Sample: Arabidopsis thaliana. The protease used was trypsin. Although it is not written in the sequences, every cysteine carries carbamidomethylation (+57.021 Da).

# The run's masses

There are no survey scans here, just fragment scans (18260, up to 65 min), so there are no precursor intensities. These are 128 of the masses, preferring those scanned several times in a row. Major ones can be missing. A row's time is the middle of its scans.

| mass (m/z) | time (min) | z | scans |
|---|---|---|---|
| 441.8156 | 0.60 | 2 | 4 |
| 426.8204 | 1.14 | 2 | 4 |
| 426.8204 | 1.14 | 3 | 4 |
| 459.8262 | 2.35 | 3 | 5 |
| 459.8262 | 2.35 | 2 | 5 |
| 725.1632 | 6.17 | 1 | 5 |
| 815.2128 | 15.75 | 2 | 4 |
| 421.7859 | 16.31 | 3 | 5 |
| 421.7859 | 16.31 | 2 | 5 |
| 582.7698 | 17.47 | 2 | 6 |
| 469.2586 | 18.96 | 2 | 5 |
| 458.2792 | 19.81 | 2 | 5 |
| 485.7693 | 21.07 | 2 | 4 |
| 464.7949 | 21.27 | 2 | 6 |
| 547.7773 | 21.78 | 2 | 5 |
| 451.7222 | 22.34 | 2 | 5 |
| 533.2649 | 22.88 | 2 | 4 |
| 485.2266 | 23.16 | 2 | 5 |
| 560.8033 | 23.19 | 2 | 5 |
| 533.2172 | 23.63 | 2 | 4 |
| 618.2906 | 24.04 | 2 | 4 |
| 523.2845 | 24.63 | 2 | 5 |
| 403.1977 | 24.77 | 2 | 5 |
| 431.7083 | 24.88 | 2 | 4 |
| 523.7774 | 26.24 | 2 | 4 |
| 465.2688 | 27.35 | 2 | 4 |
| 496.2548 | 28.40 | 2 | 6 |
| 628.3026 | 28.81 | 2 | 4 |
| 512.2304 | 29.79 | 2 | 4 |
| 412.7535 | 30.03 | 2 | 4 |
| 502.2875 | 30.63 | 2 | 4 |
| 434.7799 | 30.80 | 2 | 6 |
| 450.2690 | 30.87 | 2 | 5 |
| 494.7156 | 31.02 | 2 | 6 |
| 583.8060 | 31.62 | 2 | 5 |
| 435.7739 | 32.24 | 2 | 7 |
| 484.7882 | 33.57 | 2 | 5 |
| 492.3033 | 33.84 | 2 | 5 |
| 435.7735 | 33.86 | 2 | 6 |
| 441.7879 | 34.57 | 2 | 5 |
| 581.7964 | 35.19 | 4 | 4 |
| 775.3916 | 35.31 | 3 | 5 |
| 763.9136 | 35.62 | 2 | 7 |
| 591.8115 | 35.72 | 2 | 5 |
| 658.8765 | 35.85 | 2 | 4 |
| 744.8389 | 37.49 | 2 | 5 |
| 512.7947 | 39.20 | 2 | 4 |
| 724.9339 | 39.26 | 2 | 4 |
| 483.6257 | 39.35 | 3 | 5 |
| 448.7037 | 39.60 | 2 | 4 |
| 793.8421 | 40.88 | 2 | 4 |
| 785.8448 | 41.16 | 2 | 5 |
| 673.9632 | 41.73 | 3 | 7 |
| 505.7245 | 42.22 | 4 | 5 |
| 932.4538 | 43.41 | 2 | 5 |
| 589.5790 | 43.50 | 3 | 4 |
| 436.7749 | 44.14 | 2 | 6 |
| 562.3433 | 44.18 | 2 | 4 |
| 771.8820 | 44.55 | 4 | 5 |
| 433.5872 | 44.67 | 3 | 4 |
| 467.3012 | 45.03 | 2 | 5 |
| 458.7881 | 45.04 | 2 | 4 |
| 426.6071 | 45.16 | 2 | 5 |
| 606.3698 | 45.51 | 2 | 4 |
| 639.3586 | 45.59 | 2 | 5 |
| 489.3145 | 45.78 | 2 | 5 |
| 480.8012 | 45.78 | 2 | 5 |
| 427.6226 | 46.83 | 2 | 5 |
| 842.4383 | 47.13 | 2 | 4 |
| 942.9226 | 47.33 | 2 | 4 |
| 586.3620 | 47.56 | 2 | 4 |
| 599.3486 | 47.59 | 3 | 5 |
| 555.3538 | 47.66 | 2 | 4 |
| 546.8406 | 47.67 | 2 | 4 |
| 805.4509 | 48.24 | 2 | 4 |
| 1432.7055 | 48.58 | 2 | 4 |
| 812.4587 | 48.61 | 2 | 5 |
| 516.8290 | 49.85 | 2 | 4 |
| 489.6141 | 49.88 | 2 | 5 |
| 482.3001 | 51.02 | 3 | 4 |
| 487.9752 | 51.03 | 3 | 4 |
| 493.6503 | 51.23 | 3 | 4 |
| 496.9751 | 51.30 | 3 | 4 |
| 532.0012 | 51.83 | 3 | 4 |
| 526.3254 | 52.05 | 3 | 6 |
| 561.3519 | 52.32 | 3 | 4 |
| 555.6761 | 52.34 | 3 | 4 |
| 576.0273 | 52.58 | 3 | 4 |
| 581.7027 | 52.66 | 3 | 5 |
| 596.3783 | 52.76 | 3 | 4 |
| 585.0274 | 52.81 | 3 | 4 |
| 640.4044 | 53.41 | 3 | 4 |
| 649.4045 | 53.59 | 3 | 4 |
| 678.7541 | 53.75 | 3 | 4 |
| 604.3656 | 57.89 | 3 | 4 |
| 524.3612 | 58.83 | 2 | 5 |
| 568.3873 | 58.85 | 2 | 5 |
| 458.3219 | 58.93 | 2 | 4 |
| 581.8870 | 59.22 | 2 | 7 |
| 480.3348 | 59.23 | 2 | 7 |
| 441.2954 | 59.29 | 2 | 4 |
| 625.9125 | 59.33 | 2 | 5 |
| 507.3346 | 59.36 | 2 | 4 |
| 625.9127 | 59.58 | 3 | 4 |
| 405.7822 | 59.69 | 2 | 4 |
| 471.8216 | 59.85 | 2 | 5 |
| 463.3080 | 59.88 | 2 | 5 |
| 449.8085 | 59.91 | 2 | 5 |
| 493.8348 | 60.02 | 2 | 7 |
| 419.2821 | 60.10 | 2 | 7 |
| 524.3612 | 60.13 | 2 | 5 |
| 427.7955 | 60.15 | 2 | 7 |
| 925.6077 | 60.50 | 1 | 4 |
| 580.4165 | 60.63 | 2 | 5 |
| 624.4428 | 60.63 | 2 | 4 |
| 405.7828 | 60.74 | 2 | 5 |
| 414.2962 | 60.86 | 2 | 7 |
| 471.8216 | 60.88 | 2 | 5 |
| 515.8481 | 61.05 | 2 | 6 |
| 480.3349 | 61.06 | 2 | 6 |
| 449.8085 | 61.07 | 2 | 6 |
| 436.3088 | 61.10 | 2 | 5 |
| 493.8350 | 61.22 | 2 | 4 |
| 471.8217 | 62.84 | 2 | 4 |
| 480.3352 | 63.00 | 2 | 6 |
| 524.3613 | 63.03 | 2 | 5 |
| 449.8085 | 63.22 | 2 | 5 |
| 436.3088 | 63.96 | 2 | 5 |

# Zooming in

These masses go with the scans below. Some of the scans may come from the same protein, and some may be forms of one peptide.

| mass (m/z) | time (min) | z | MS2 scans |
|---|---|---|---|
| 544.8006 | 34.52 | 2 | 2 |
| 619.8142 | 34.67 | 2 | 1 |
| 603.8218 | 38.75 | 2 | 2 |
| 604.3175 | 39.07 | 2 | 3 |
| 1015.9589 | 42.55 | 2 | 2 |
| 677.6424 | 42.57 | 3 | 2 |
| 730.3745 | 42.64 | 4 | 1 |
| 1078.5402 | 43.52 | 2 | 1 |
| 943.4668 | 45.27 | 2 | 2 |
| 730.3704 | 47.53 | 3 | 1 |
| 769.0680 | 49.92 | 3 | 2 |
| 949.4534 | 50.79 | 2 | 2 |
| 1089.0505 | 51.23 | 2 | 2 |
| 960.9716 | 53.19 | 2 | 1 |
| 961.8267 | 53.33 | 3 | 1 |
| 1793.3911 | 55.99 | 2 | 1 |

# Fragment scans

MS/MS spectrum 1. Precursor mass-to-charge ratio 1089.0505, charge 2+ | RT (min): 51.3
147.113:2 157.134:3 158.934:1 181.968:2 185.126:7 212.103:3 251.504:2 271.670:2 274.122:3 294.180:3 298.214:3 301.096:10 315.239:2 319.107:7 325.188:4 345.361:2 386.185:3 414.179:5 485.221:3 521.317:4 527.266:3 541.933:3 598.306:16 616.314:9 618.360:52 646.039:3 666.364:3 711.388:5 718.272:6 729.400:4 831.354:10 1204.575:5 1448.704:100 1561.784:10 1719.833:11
First choice: ALLCGTLPFDDENIPNLFK
Match confidence: 0.99
Source protein: SNF1-related protein kinase catalytic subunit alpha KIN10 (KIN10, Q38997) (or a close relative)
Peak labels: {"y(12)": 1448.704, "y(5)": 618.360, "b(6)-H2O": 598.306, "y(15)": 1719.833, "y(13)": 1561.784, "int(CGT-H2O)": 301.096, "b(6)": 616.314, "int(CGT)": 319.107, "b(2)": 185.126, "int(PFDDEN)": 718.272, "b(7)-H2O": 711.388, "y(10)": 1204.575, "b(7)": 729.400, "int(NIP)": 325.188, "y(4)": 521.317, "b(3)": 298.214, "a(2)": 157.134, "int(PN)": 212.103, "y(2)": 294.180, "int(LC)": 274.122, "y(1)": 147.113}

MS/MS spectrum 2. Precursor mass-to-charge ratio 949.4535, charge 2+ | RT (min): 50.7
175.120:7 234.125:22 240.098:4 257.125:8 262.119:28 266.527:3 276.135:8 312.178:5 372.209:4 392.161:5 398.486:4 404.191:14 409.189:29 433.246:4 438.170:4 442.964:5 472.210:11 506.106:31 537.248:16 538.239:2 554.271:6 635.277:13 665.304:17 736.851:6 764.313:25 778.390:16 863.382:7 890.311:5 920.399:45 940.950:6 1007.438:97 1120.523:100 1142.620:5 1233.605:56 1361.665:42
First choice: NFFQQIISGVEYCHR
Match confidence: 0.99
Source protein: SNF1-related protein kinase catalytic subunit alpha KIN10 (KIN10, Q38997) (or a close relative)
Peak labels: {"y(9)": 1120.523, "y(8)": 1007.438, "y(10)": 1233.605, "y(7)": 920.399, "y(11)": 1361.665, "b(3)": 409.189, "b(2)": 262.119, "y(5)": 764.313, "a(2)": 234.125, "b(5)": 665.304, "b(4)": 537.248, "b(6)": 778.390, "int(FQQ)": 404.191, "y(4)": 635.277, "y(3)": 472.210, "int(QQ)": 257.125, "int(FQ)": 276.135, "y(6)": 863.382, "y(1)": 175.120, "y(12)-NH3(2+)": 736.851, "prec-NH3(2+)": 940.950, "y(2)": 312.178, "b(3)-NH3": 392.161}

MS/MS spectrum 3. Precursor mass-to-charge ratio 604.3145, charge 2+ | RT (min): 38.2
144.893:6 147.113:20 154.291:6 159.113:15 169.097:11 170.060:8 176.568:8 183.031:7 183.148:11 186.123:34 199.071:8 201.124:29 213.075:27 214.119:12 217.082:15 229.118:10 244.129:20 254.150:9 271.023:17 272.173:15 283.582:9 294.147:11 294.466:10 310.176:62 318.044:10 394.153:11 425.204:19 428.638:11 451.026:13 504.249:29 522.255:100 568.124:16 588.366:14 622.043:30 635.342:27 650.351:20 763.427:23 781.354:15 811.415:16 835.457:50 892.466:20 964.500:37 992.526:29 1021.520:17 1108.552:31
First choice: SGVESILPN[Deamidated]YK
Match confidence: 0.99
Source protein: SNF1-related protein kinase catalytic subunit alpha KIN10 (KIN10, Q38997)
Peak labels: {"y(4)": 522.255, "y(2)": 310.176, "y(7)": 835.457, "y(8)": 964.500, "y(4)-H2O": 504.249, "y(5)": 635.342, "b(3)": 244.129, "y(1)": 147.113, "y(3)": 425.204}

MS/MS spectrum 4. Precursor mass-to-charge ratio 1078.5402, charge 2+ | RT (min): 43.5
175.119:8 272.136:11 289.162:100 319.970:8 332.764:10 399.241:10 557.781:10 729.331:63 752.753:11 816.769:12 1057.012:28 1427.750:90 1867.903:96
First choice: NRTQNDGTVTYYLILDNR
Match confidence: 0.60
Source protein: SNF1-related protein kinase catalytic subunit alpha KIN10 (KIN10, Q38997), if the peptide is right
Peak labels: {"y(2)": 289.162, "b(16)": 1867.903, "y(12)": 1427.750, "b(6)": 729.331, "y(2)-NH3": 272.136, "y(1)": 175.119}

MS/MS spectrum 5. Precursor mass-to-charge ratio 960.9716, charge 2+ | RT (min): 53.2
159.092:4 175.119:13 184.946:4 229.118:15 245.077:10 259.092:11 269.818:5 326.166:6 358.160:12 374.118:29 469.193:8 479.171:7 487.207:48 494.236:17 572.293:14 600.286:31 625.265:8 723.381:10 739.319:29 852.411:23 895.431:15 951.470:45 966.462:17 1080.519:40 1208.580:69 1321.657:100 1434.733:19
First choice: IDEEILQEVINMGFDR
Match confidence: 0.99
Source protein: SNF1-related protein kinase catalytic subunit alpha KIN10 (KIN10, Q38997)
Peak labels: {"y(11)": 1321.657, "y(10)": 1208.580, "b(4)": 487.207, "y(8)": 951.470, "y(9)": 1080.519, "b(5)": 600.286, "int(DEE)": 374.118, "y(6)": 739.319, "y(7)": 852.411, "y(12)": 1434.733, "y(4)": 494.236, "b(2)": 229.118, "y(15)-H2O(2+)": 895.431, "a(5)": 572.293, "y(1)": 175.119, "b(3)": 358.160, "int(EE)": 259.092, "int(DE)": 245.077, "b(4)-H2O": 469.193}

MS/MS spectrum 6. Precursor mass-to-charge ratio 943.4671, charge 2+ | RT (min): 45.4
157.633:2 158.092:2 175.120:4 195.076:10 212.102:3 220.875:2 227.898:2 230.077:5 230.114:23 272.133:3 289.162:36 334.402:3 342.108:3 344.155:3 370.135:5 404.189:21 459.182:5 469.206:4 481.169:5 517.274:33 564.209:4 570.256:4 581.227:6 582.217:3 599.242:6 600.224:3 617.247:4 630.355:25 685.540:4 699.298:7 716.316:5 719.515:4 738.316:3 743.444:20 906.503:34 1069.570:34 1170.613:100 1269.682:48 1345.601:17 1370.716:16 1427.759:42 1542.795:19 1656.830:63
First choice: TQNDGTVTYYLILDNR
Match confidence: 0.99
Source protein: SNF1-related protein kinase catalytic subunit alpha KIN10 (KIN10, Q38997)
Peak labels: {"y(9)": 1170.613, "y(14)": 1656.830, "y(10)": 1269.682, "y(12)": 1427.759, "y(2)": 289.162, "y(8)": 1069.570, "y(7)": 906.503, "y(4)": 517.274, "y(5)": 630.355, "b(2)": 230.114, "y(3)": 404.189, "y(6)": 743.444, "y(13)": 1542.795, "y(11)": 1370.716, "b(7)-NH3": 699.298, "b(6)-H2O": 599.242, "b(7)": 716.316, "b(4)": 459.182, "int(ND)": 230.077, "b(6)": 617.247, "y(1)": 175.120, "b(3)": 344.155, "b(2)-H2O": 212.102, "y(2)-NH3": 272.133, "b(6)-NH3": 600.224, "y(1)-NH3": 158.092}

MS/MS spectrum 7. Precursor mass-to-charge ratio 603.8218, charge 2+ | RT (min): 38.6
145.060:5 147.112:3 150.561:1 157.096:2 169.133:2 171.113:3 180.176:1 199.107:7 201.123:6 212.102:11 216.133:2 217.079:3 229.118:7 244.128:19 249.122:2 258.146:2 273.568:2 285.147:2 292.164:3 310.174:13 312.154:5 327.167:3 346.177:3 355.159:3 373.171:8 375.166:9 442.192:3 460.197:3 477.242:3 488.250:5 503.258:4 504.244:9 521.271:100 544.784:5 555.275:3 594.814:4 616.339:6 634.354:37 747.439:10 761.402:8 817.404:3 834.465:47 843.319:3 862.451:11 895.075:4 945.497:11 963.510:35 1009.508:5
Relative to scan 3, this peptide measures about 0.99 Da lighter. Shared peaks include that scan's b(3), y(1) and y(2). Shifted by that mass: scan 3's y(4) to 521.271, y(5) to 634.354, y(7) to 834.465, y(8) to 963.510.
First choice: SGVESILPNYK
Match confidence: 0.99
Source protein: SNF1-related protein kinase catalytic subunit alpha KIN10 (KIN10, Q38997)
Peak labels: {"y(4)": 521.271, "y(7)": 834.465, "y(5)": 634.354, "y(8)": 963.510, "b(3)": 244.128, "y(2)": 310.174, "y(8)-H2O": 945.497, "int(PN)": 212.102, "y(6)": 747.439, "y(4)-NH3": 504.244, "int(PNY)": 375.166, "b(4)": 373.171, "int(VE)": 229.118, "int(SI)": 201.123, "b(2)": 145.060, "int(LPNY)": 488.250, "y(4)-H2O": 503.258, "prec-H2O(2+)": 594.814, "b(6)-H2O": 555.275, "y(1)": 147.112, "b(5)": 460.197, "b(5)-H2O": 442.192, "y(2)-H2O": 292.164, "b(4)-H2O": 355.159, "int(ES)": 217.079, "a(3)": 216.133, "int(GV)": 157.096}

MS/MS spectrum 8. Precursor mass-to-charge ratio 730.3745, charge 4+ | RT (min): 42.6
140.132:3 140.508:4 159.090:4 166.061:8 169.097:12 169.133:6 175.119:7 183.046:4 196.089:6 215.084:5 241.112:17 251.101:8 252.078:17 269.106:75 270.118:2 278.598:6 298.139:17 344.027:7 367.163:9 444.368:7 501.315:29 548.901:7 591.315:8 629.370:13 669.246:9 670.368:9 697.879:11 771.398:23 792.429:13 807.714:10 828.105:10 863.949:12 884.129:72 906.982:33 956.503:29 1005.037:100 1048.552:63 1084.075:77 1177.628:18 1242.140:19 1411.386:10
First choice: MHPAESVASPVSHRLPGLMEYQGVGLR
Match confidence: 0.90
Source protein: SNF1-related protein kinase catalytic subunit alpha KIN10 (KIN10, Q38997)
Peak labels: {"y(18)(2+)": 1005.037, "y(20)(2+)": 1084.075, "b(2)": 269.106, "y(25)(3+)": 884.129, "y(19)(2+)": 1048.552, "y(16)(2+)": 906.982, "y(5)": 501.315, "y(17)(2+)": 956.503, "int(PAE)": 298.139, "a(2)": 241.112, "y(6)": 629.370, "y(7)": 792.429, "int(PA)": 169.097, "y(23)(3+)": 828.105, "y(18)(3+)": 670.368, "y(1)": 175.119}

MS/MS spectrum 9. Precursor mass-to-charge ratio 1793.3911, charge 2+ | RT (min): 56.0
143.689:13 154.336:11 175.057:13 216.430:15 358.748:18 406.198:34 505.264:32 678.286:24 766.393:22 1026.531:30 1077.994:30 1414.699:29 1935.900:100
First choice: LYEVIETPTDIYLVMEYVNSGELFDYIVEK isolated at M+1
Match confidence: 0.60
Source protein: SNF1-related protein kinase catalytic subunit alpha KIN10 (KIN10, Q38997), if the peptide is right
Peak labels: {"y(16)": 1935.900, "b(3)": 406.198, "b(4)": 505.264, "y(8)": 1026.531, "y(6)": 766.393}

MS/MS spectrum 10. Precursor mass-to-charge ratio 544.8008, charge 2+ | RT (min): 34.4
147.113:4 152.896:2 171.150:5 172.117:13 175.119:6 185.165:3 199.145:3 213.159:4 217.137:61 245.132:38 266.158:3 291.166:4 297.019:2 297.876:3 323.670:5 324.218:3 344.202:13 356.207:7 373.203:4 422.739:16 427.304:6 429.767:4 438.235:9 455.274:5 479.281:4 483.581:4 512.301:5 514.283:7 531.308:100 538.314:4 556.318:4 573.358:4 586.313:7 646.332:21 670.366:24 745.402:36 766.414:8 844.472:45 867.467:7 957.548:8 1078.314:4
First choice: MLVVDPMKR
Match confidence: 0.99
Source protein: SNF1-related protein kinase catalytic subunit alpha KIN10 (KIN10, Q38997)
Peak labels: {"y(4)": 531.308, "a(2)": 217.137, "y(7)": 844.472, "b(2)": 245.132, "y(6)": 745.402, "y(5)": 646.332, "y(7)(2+)": 422.739, "b(3)": 344.202, "y(8)": 957.548, "y(4)-NH3": 514.283, "y(1)": 175.119, "int(VV-CO)": 171.150, "y(5)(2+)": 323.670, "y(8)(2+)": 479.281, "int(LV)": 213.159, "y(6)(2+)": 373.203, "y(4)(2+)": 266.158, "int(VV)": 199.145, "int(LV-CO)": 185.165}

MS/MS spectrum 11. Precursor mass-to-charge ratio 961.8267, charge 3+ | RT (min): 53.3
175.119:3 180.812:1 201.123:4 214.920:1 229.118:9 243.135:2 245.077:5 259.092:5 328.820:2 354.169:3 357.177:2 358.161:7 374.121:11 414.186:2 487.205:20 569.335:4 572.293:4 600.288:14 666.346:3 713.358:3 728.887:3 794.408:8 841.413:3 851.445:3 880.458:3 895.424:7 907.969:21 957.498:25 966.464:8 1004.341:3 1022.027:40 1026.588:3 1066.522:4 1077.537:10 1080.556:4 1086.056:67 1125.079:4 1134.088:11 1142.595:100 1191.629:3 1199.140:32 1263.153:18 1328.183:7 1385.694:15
Against scan 5, the neutral mass is about 962.53 Da heavier. Shared peaks include scan 5's b(2), b(3), b(4), b(5) and y(1).
First choice: IDEEILQEVINMGFDRNHLIESLR
Match confidence: 0.99
Source protein: SNF1-related protein kinase catalytic subunit alpha KIN10 (KIN10, Q38997)
Peak labels: {"y(19)(2+)": 1142.595, "y(18)(2+)": 1086.056, "y(17)(2+)": 1022.027, "y(20)(2+)": 1199.140, "y(16)(2+)": 957.498, "y(15)(2+)": 907.969, "b(4)": 487.205, "y(23)(2+)": 1385.694, "b(5)": 600.288, "y(19)-NH3(2+)": 1134.088, "int(DEE)": 374.121, "b(2)": 229.118, "y(13)(2+)": 794.408, "b(3)": 358.161, "y(22)(2+)": 1328.183, "int(DE)": 245.077, "int(EE)": 259.092, "a(5)": 572.293, "a(2)": 201.123, "y(1)": 175.119, "y(12)(2+)": 728.887, "int(QEV)": 357.177, "int(EI)": 243.135}

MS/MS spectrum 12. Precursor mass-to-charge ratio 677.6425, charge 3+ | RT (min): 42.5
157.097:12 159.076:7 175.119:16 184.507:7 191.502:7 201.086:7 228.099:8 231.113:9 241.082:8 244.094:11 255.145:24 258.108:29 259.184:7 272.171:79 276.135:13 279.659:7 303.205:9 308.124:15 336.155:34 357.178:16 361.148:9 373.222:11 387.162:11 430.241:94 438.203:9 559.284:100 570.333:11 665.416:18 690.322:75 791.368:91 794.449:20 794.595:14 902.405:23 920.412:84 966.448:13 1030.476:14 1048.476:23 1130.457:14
First choice: ASSGYLGAEFQETMEGTPR
Match confidence: 0.99
Source protein: SNF1-related protein kinase catalytic subunit alpha KIN10 (KIN10, Q38997)
Peak labels: {"y(5)": 559.284, "y(4)": 430.241, "y(7)": 791.368, "y(8)": 920.412, "y(2)": 272.171, "y(6)": 690.322, "int(QE)": 258.108, "y(2)-NH3": 255.145, "y(8)-H2O": 902.405, "y(9)": 1048.476, "y(1)": 175.119, "int(SGY)": 308.124, "int(FQ)": 276.135, "y(3)": 373.222, "b(3)-H2O": 228.099, "int(AE)": 201.086, "b(2)": 159.076}

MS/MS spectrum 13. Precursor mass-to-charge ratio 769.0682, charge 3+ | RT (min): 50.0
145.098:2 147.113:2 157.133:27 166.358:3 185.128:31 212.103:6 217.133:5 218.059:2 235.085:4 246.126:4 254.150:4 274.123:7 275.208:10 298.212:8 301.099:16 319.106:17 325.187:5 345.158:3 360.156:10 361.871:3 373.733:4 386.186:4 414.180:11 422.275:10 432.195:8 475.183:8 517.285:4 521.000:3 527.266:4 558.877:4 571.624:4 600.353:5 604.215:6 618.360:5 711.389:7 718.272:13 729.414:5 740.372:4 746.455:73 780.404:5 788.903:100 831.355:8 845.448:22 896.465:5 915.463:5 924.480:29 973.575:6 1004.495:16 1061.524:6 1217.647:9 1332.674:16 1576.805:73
Against scan 1, this peptide measures about 128.10 Da heavier. The peaks in common include that scan's b(2), b(3) and y(1). Moved by the same mass: scan 1's y(2) to 422.275 (y(3) here), y(5) to 746.455 (y(6) here), y(10) to 1332.674 (y(11) here), y(12) to 1576.805 (y(13) here).
First choice: ALLCGTLPFDDENIPNLFKK
Match confidence: 0.99
Source protein: SNF1-related protein kinase catalytic subunit alpha KIN10 (KIN10, Q38997) (or a close relative)
Peak labels: {"y(13)(2+)": 788.903, "y(6)": 746.455, "y(13)": 1576.805, "b(2)": 185.128, "y(16)(2+)": 924.480, "a(2)": 157.133, "y(14)(2+)": 845.448, "int(CGT)": 319.106, "y(17)(2+)": 1004.495, "y(11)": 1332.674, "int(PFDDEN)": 718.272, "int(PFD)": 360.156, "y(2)": 275.208, "y(3)": 422.275, "y(10)": 1217.647, "b(3)": 298.212, "int(PFDD)": 475.183, "b(7)-H2O": 711.389, "int(LC)": 274.123, "int(PN)": 212.103, "y(8)": 973.575, "int(NIP)": 325.187, "int(PNLFK)": 600.353, "int(LC-CO)": 246.126, "y(12)(2+)": 740.372, "y(6)(2+)": 373.733, "int(CG)": 218.059, "y(1)": 147.113}

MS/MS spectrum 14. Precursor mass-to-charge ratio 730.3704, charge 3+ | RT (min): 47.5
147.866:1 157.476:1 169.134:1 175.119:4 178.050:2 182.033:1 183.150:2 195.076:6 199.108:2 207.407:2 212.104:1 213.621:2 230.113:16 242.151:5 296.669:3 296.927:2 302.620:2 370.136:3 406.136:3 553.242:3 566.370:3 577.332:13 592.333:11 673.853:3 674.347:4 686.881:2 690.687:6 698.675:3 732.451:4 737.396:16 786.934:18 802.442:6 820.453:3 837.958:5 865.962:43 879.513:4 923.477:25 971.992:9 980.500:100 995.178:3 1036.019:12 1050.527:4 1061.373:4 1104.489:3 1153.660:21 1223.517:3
Compared with scan 6, the neutral mass is about 303.17 Da heavier. Recurring here: that scan's b(2) and y(1). Shifted by that mass: scan 6's y(2) to 592.333 (y(4) here).
First choice: TQNDGTVTYYLILDNRFR
Match confidence: 0.99
Source protein: SNF1-related protein kinase catalytic subunit alpha KIN10 (KIN10, Q38997)
Peak labels: {"y(16)(2+)": 980.500, "y(14)(2+)": 865.962, "y(15)(2+)": 923.477, "y(12)(2+)": 786.934, "y(11)(2+)": 737.396, "b(2)": 230.113, "y(17)-NH3(2+)": 1036.019, "y(4)": 592.333, "y(16)-NH3(2+)": 971.992, "y(1)": 175.119, "y(4)(2+)": 296.669, "b(2)-H2O": 212.104}

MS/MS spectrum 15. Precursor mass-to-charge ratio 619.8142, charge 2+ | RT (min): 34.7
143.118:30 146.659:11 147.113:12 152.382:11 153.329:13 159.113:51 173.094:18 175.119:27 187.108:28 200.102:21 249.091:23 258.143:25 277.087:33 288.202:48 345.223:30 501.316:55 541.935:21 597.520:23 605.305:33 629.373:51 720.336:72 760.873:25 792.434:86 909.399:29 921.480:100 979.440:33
Relative to scan 8, the neutral mass is about 1679.86 Da lighter. Recurring here: that scan's y(1), y(5), y(6) and y(7).
First choice: GLM[Oxidation]EYQGVGLR
Match confidence: 0.99
Source protein: SNF1-related protein kinase catalytic subunit alpha KIN10 (KIN10, Q38997)
Peak labels: {"y(8)": 921.480, "y(7)": 792.434, "y(5)": 501.316, "y(6)": 629.373, "y(2)": 288.202, "int(M[Oxidation]E)": 277.087, "a(2)": 143.118, "y(3)": 345.223, "y(1)": 175.119, "int(M[Oxidation]E-CO)": 249.091}

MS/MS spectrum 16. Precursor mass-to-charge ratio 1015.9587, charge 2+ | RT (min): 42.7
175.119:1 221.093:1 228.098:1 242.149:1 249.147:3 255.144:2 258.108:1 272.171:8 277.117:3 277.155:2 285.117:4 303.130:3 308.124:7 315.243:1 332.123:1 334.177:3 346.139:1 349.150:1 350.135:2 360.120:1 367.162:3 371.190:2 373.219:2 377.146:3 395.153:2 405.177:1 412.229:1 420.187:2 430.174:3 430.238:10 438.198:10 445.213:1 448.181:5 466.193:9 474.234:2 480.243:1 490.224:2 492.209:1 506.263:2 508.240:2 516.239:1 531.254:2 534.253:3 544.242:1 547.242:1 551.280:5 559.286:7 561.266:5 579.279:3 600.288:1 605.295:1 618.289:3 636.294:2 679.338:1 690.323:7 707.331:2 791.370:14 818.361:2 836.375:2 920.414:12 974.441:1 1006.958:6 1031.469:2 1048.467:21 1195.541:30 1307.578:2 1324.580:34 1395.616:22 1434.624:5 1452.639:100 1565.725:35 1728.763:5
Same neutral mass as scan 12, in a different charge state and at about the same time. Shared peaks include scan 12's y(2), y(3), y(4), y(5), y(6), y(7), y(8) and y(9).
First choice: ASSGYLGAEFQETMEGTPR
Match confidence: 0.99
Source protein: SNF1-related protein kinase catalytic subunit alpha KIN10 (KIN10, Q38997)
Peak labels: {"y(13)": 1452.639, "y(14)": 1565.725, "y(11)": 1324.580, "y(10)": 1195.541, "y(12)": 1395.616, "y(9)": 1048.467, "y(7)": 791.370, "y(8)": 920.414, "a(5)": 438.198, "y(4)": 430.238, "b(5)": 466.193, "y(2)": 272.171, "y(6)": 690.323, "y(5)": 559.286, "int(SGY)": 308.124, "prec-H2O(2+)": 1006.958, "b(6)-H2O": 561.266, "b(5)-H2O": 448.181, "y(13)-H2O": 1434.624, "a(6)": 551.280, "b(4)-H2O": 285.117, "b(6)": 579.279, "int(EF)": 277.117, "b(7)-H2O": 618.289, "int(GYL)": 334.177, "b(4)": 303.130, "b(8)": 707.331, "int(LGAE)": 371.190, "b(7)": 636.294, "b(9)": 836.375, "y(3)": 373.219, "b(9)-H2O": 818.361, "int(SSGY)": 395.153, "y(2)-NH3": 255.144, "int(YL)": 277.155, "y(1)": 175.119, "a(8)": 679.338, "int(EFQ)": 405.177, "int(GY)": 221.093, "int(QE)": 258.108, "y(4)-H2O": 412.229, "int(LGA)": 242.149, "b(3)-H2O": 228.098}

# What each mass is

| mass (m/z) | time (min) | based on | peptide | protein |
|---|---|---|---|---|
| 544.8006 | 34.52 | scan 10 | MLVVDPMKR | KIN10 |
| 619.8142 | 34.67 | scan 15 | GLM[Oxidation]EYQGVGLR | KIN10 |
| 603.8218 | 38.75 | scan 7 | SGVESILPNYK | KIN10 |
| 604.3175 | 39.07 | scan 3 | SGVESILPN[Deamidated]YK | KIN10 |
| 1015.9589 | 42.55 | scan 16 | ASSGYLGAEFQETMEGTPR | KIN10 |
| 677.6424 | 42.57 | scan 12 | ASSGYLGAEFQETMEGTPR | KIN10 |
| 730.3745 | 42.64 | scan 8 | MHPAESVASPVSHRLPGLMEYQGVGLR | KIN10 |
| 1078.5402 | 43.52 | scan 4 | NRTQNDGTVTYYLILDNR (uncertain) | KIN10, if the peptide is right |
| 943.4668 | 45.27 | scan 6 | TQNDGTVTYYLILDNR | KIN10 |
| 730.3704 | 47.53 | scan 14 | TQNDGTVTYYLILDNRFR | KIN10 |
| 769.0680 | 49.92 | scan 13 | ALLCGTLPFDDENIPNLFKK | KIN10 (or a close relative) |
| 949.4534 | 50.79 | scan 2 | NFFQQIISGVEYCHR | KIN10 (or a close relative) |
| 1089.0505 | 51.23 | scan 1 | ALLCGTLPFDDENIPNLFK | KIN10 (or a close relative) |
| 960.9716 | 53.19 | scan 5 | IDEEILQEVINMGFDR | KIN10 |
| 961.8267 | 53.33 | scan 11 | IDEEILQEVINMGFDRNHLIESLR | KIN10 |
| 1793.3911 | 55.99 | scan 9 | LYEVIETPTDIYLVMEYVNSGELFDYIVEK isolated at M+1 (uncertain) | KIN10, if the peptide is right |

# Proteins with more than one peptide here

- Scans 1, 2, 3, 5, 6, 7, 8, 10, 11, 12, 13, 14, 15 and 16: 12 peptides of SNF1-related protein kinase catalytic subunit alpha KIN10 (KIN10, Q38997). These scans cover residues 10-20, 121-135, 209-228, 251-259, 293-316 and 319-382 of its 512 residues. 3 of the peptides could also come from a close relative. Scans 4 and 9 may belong here too.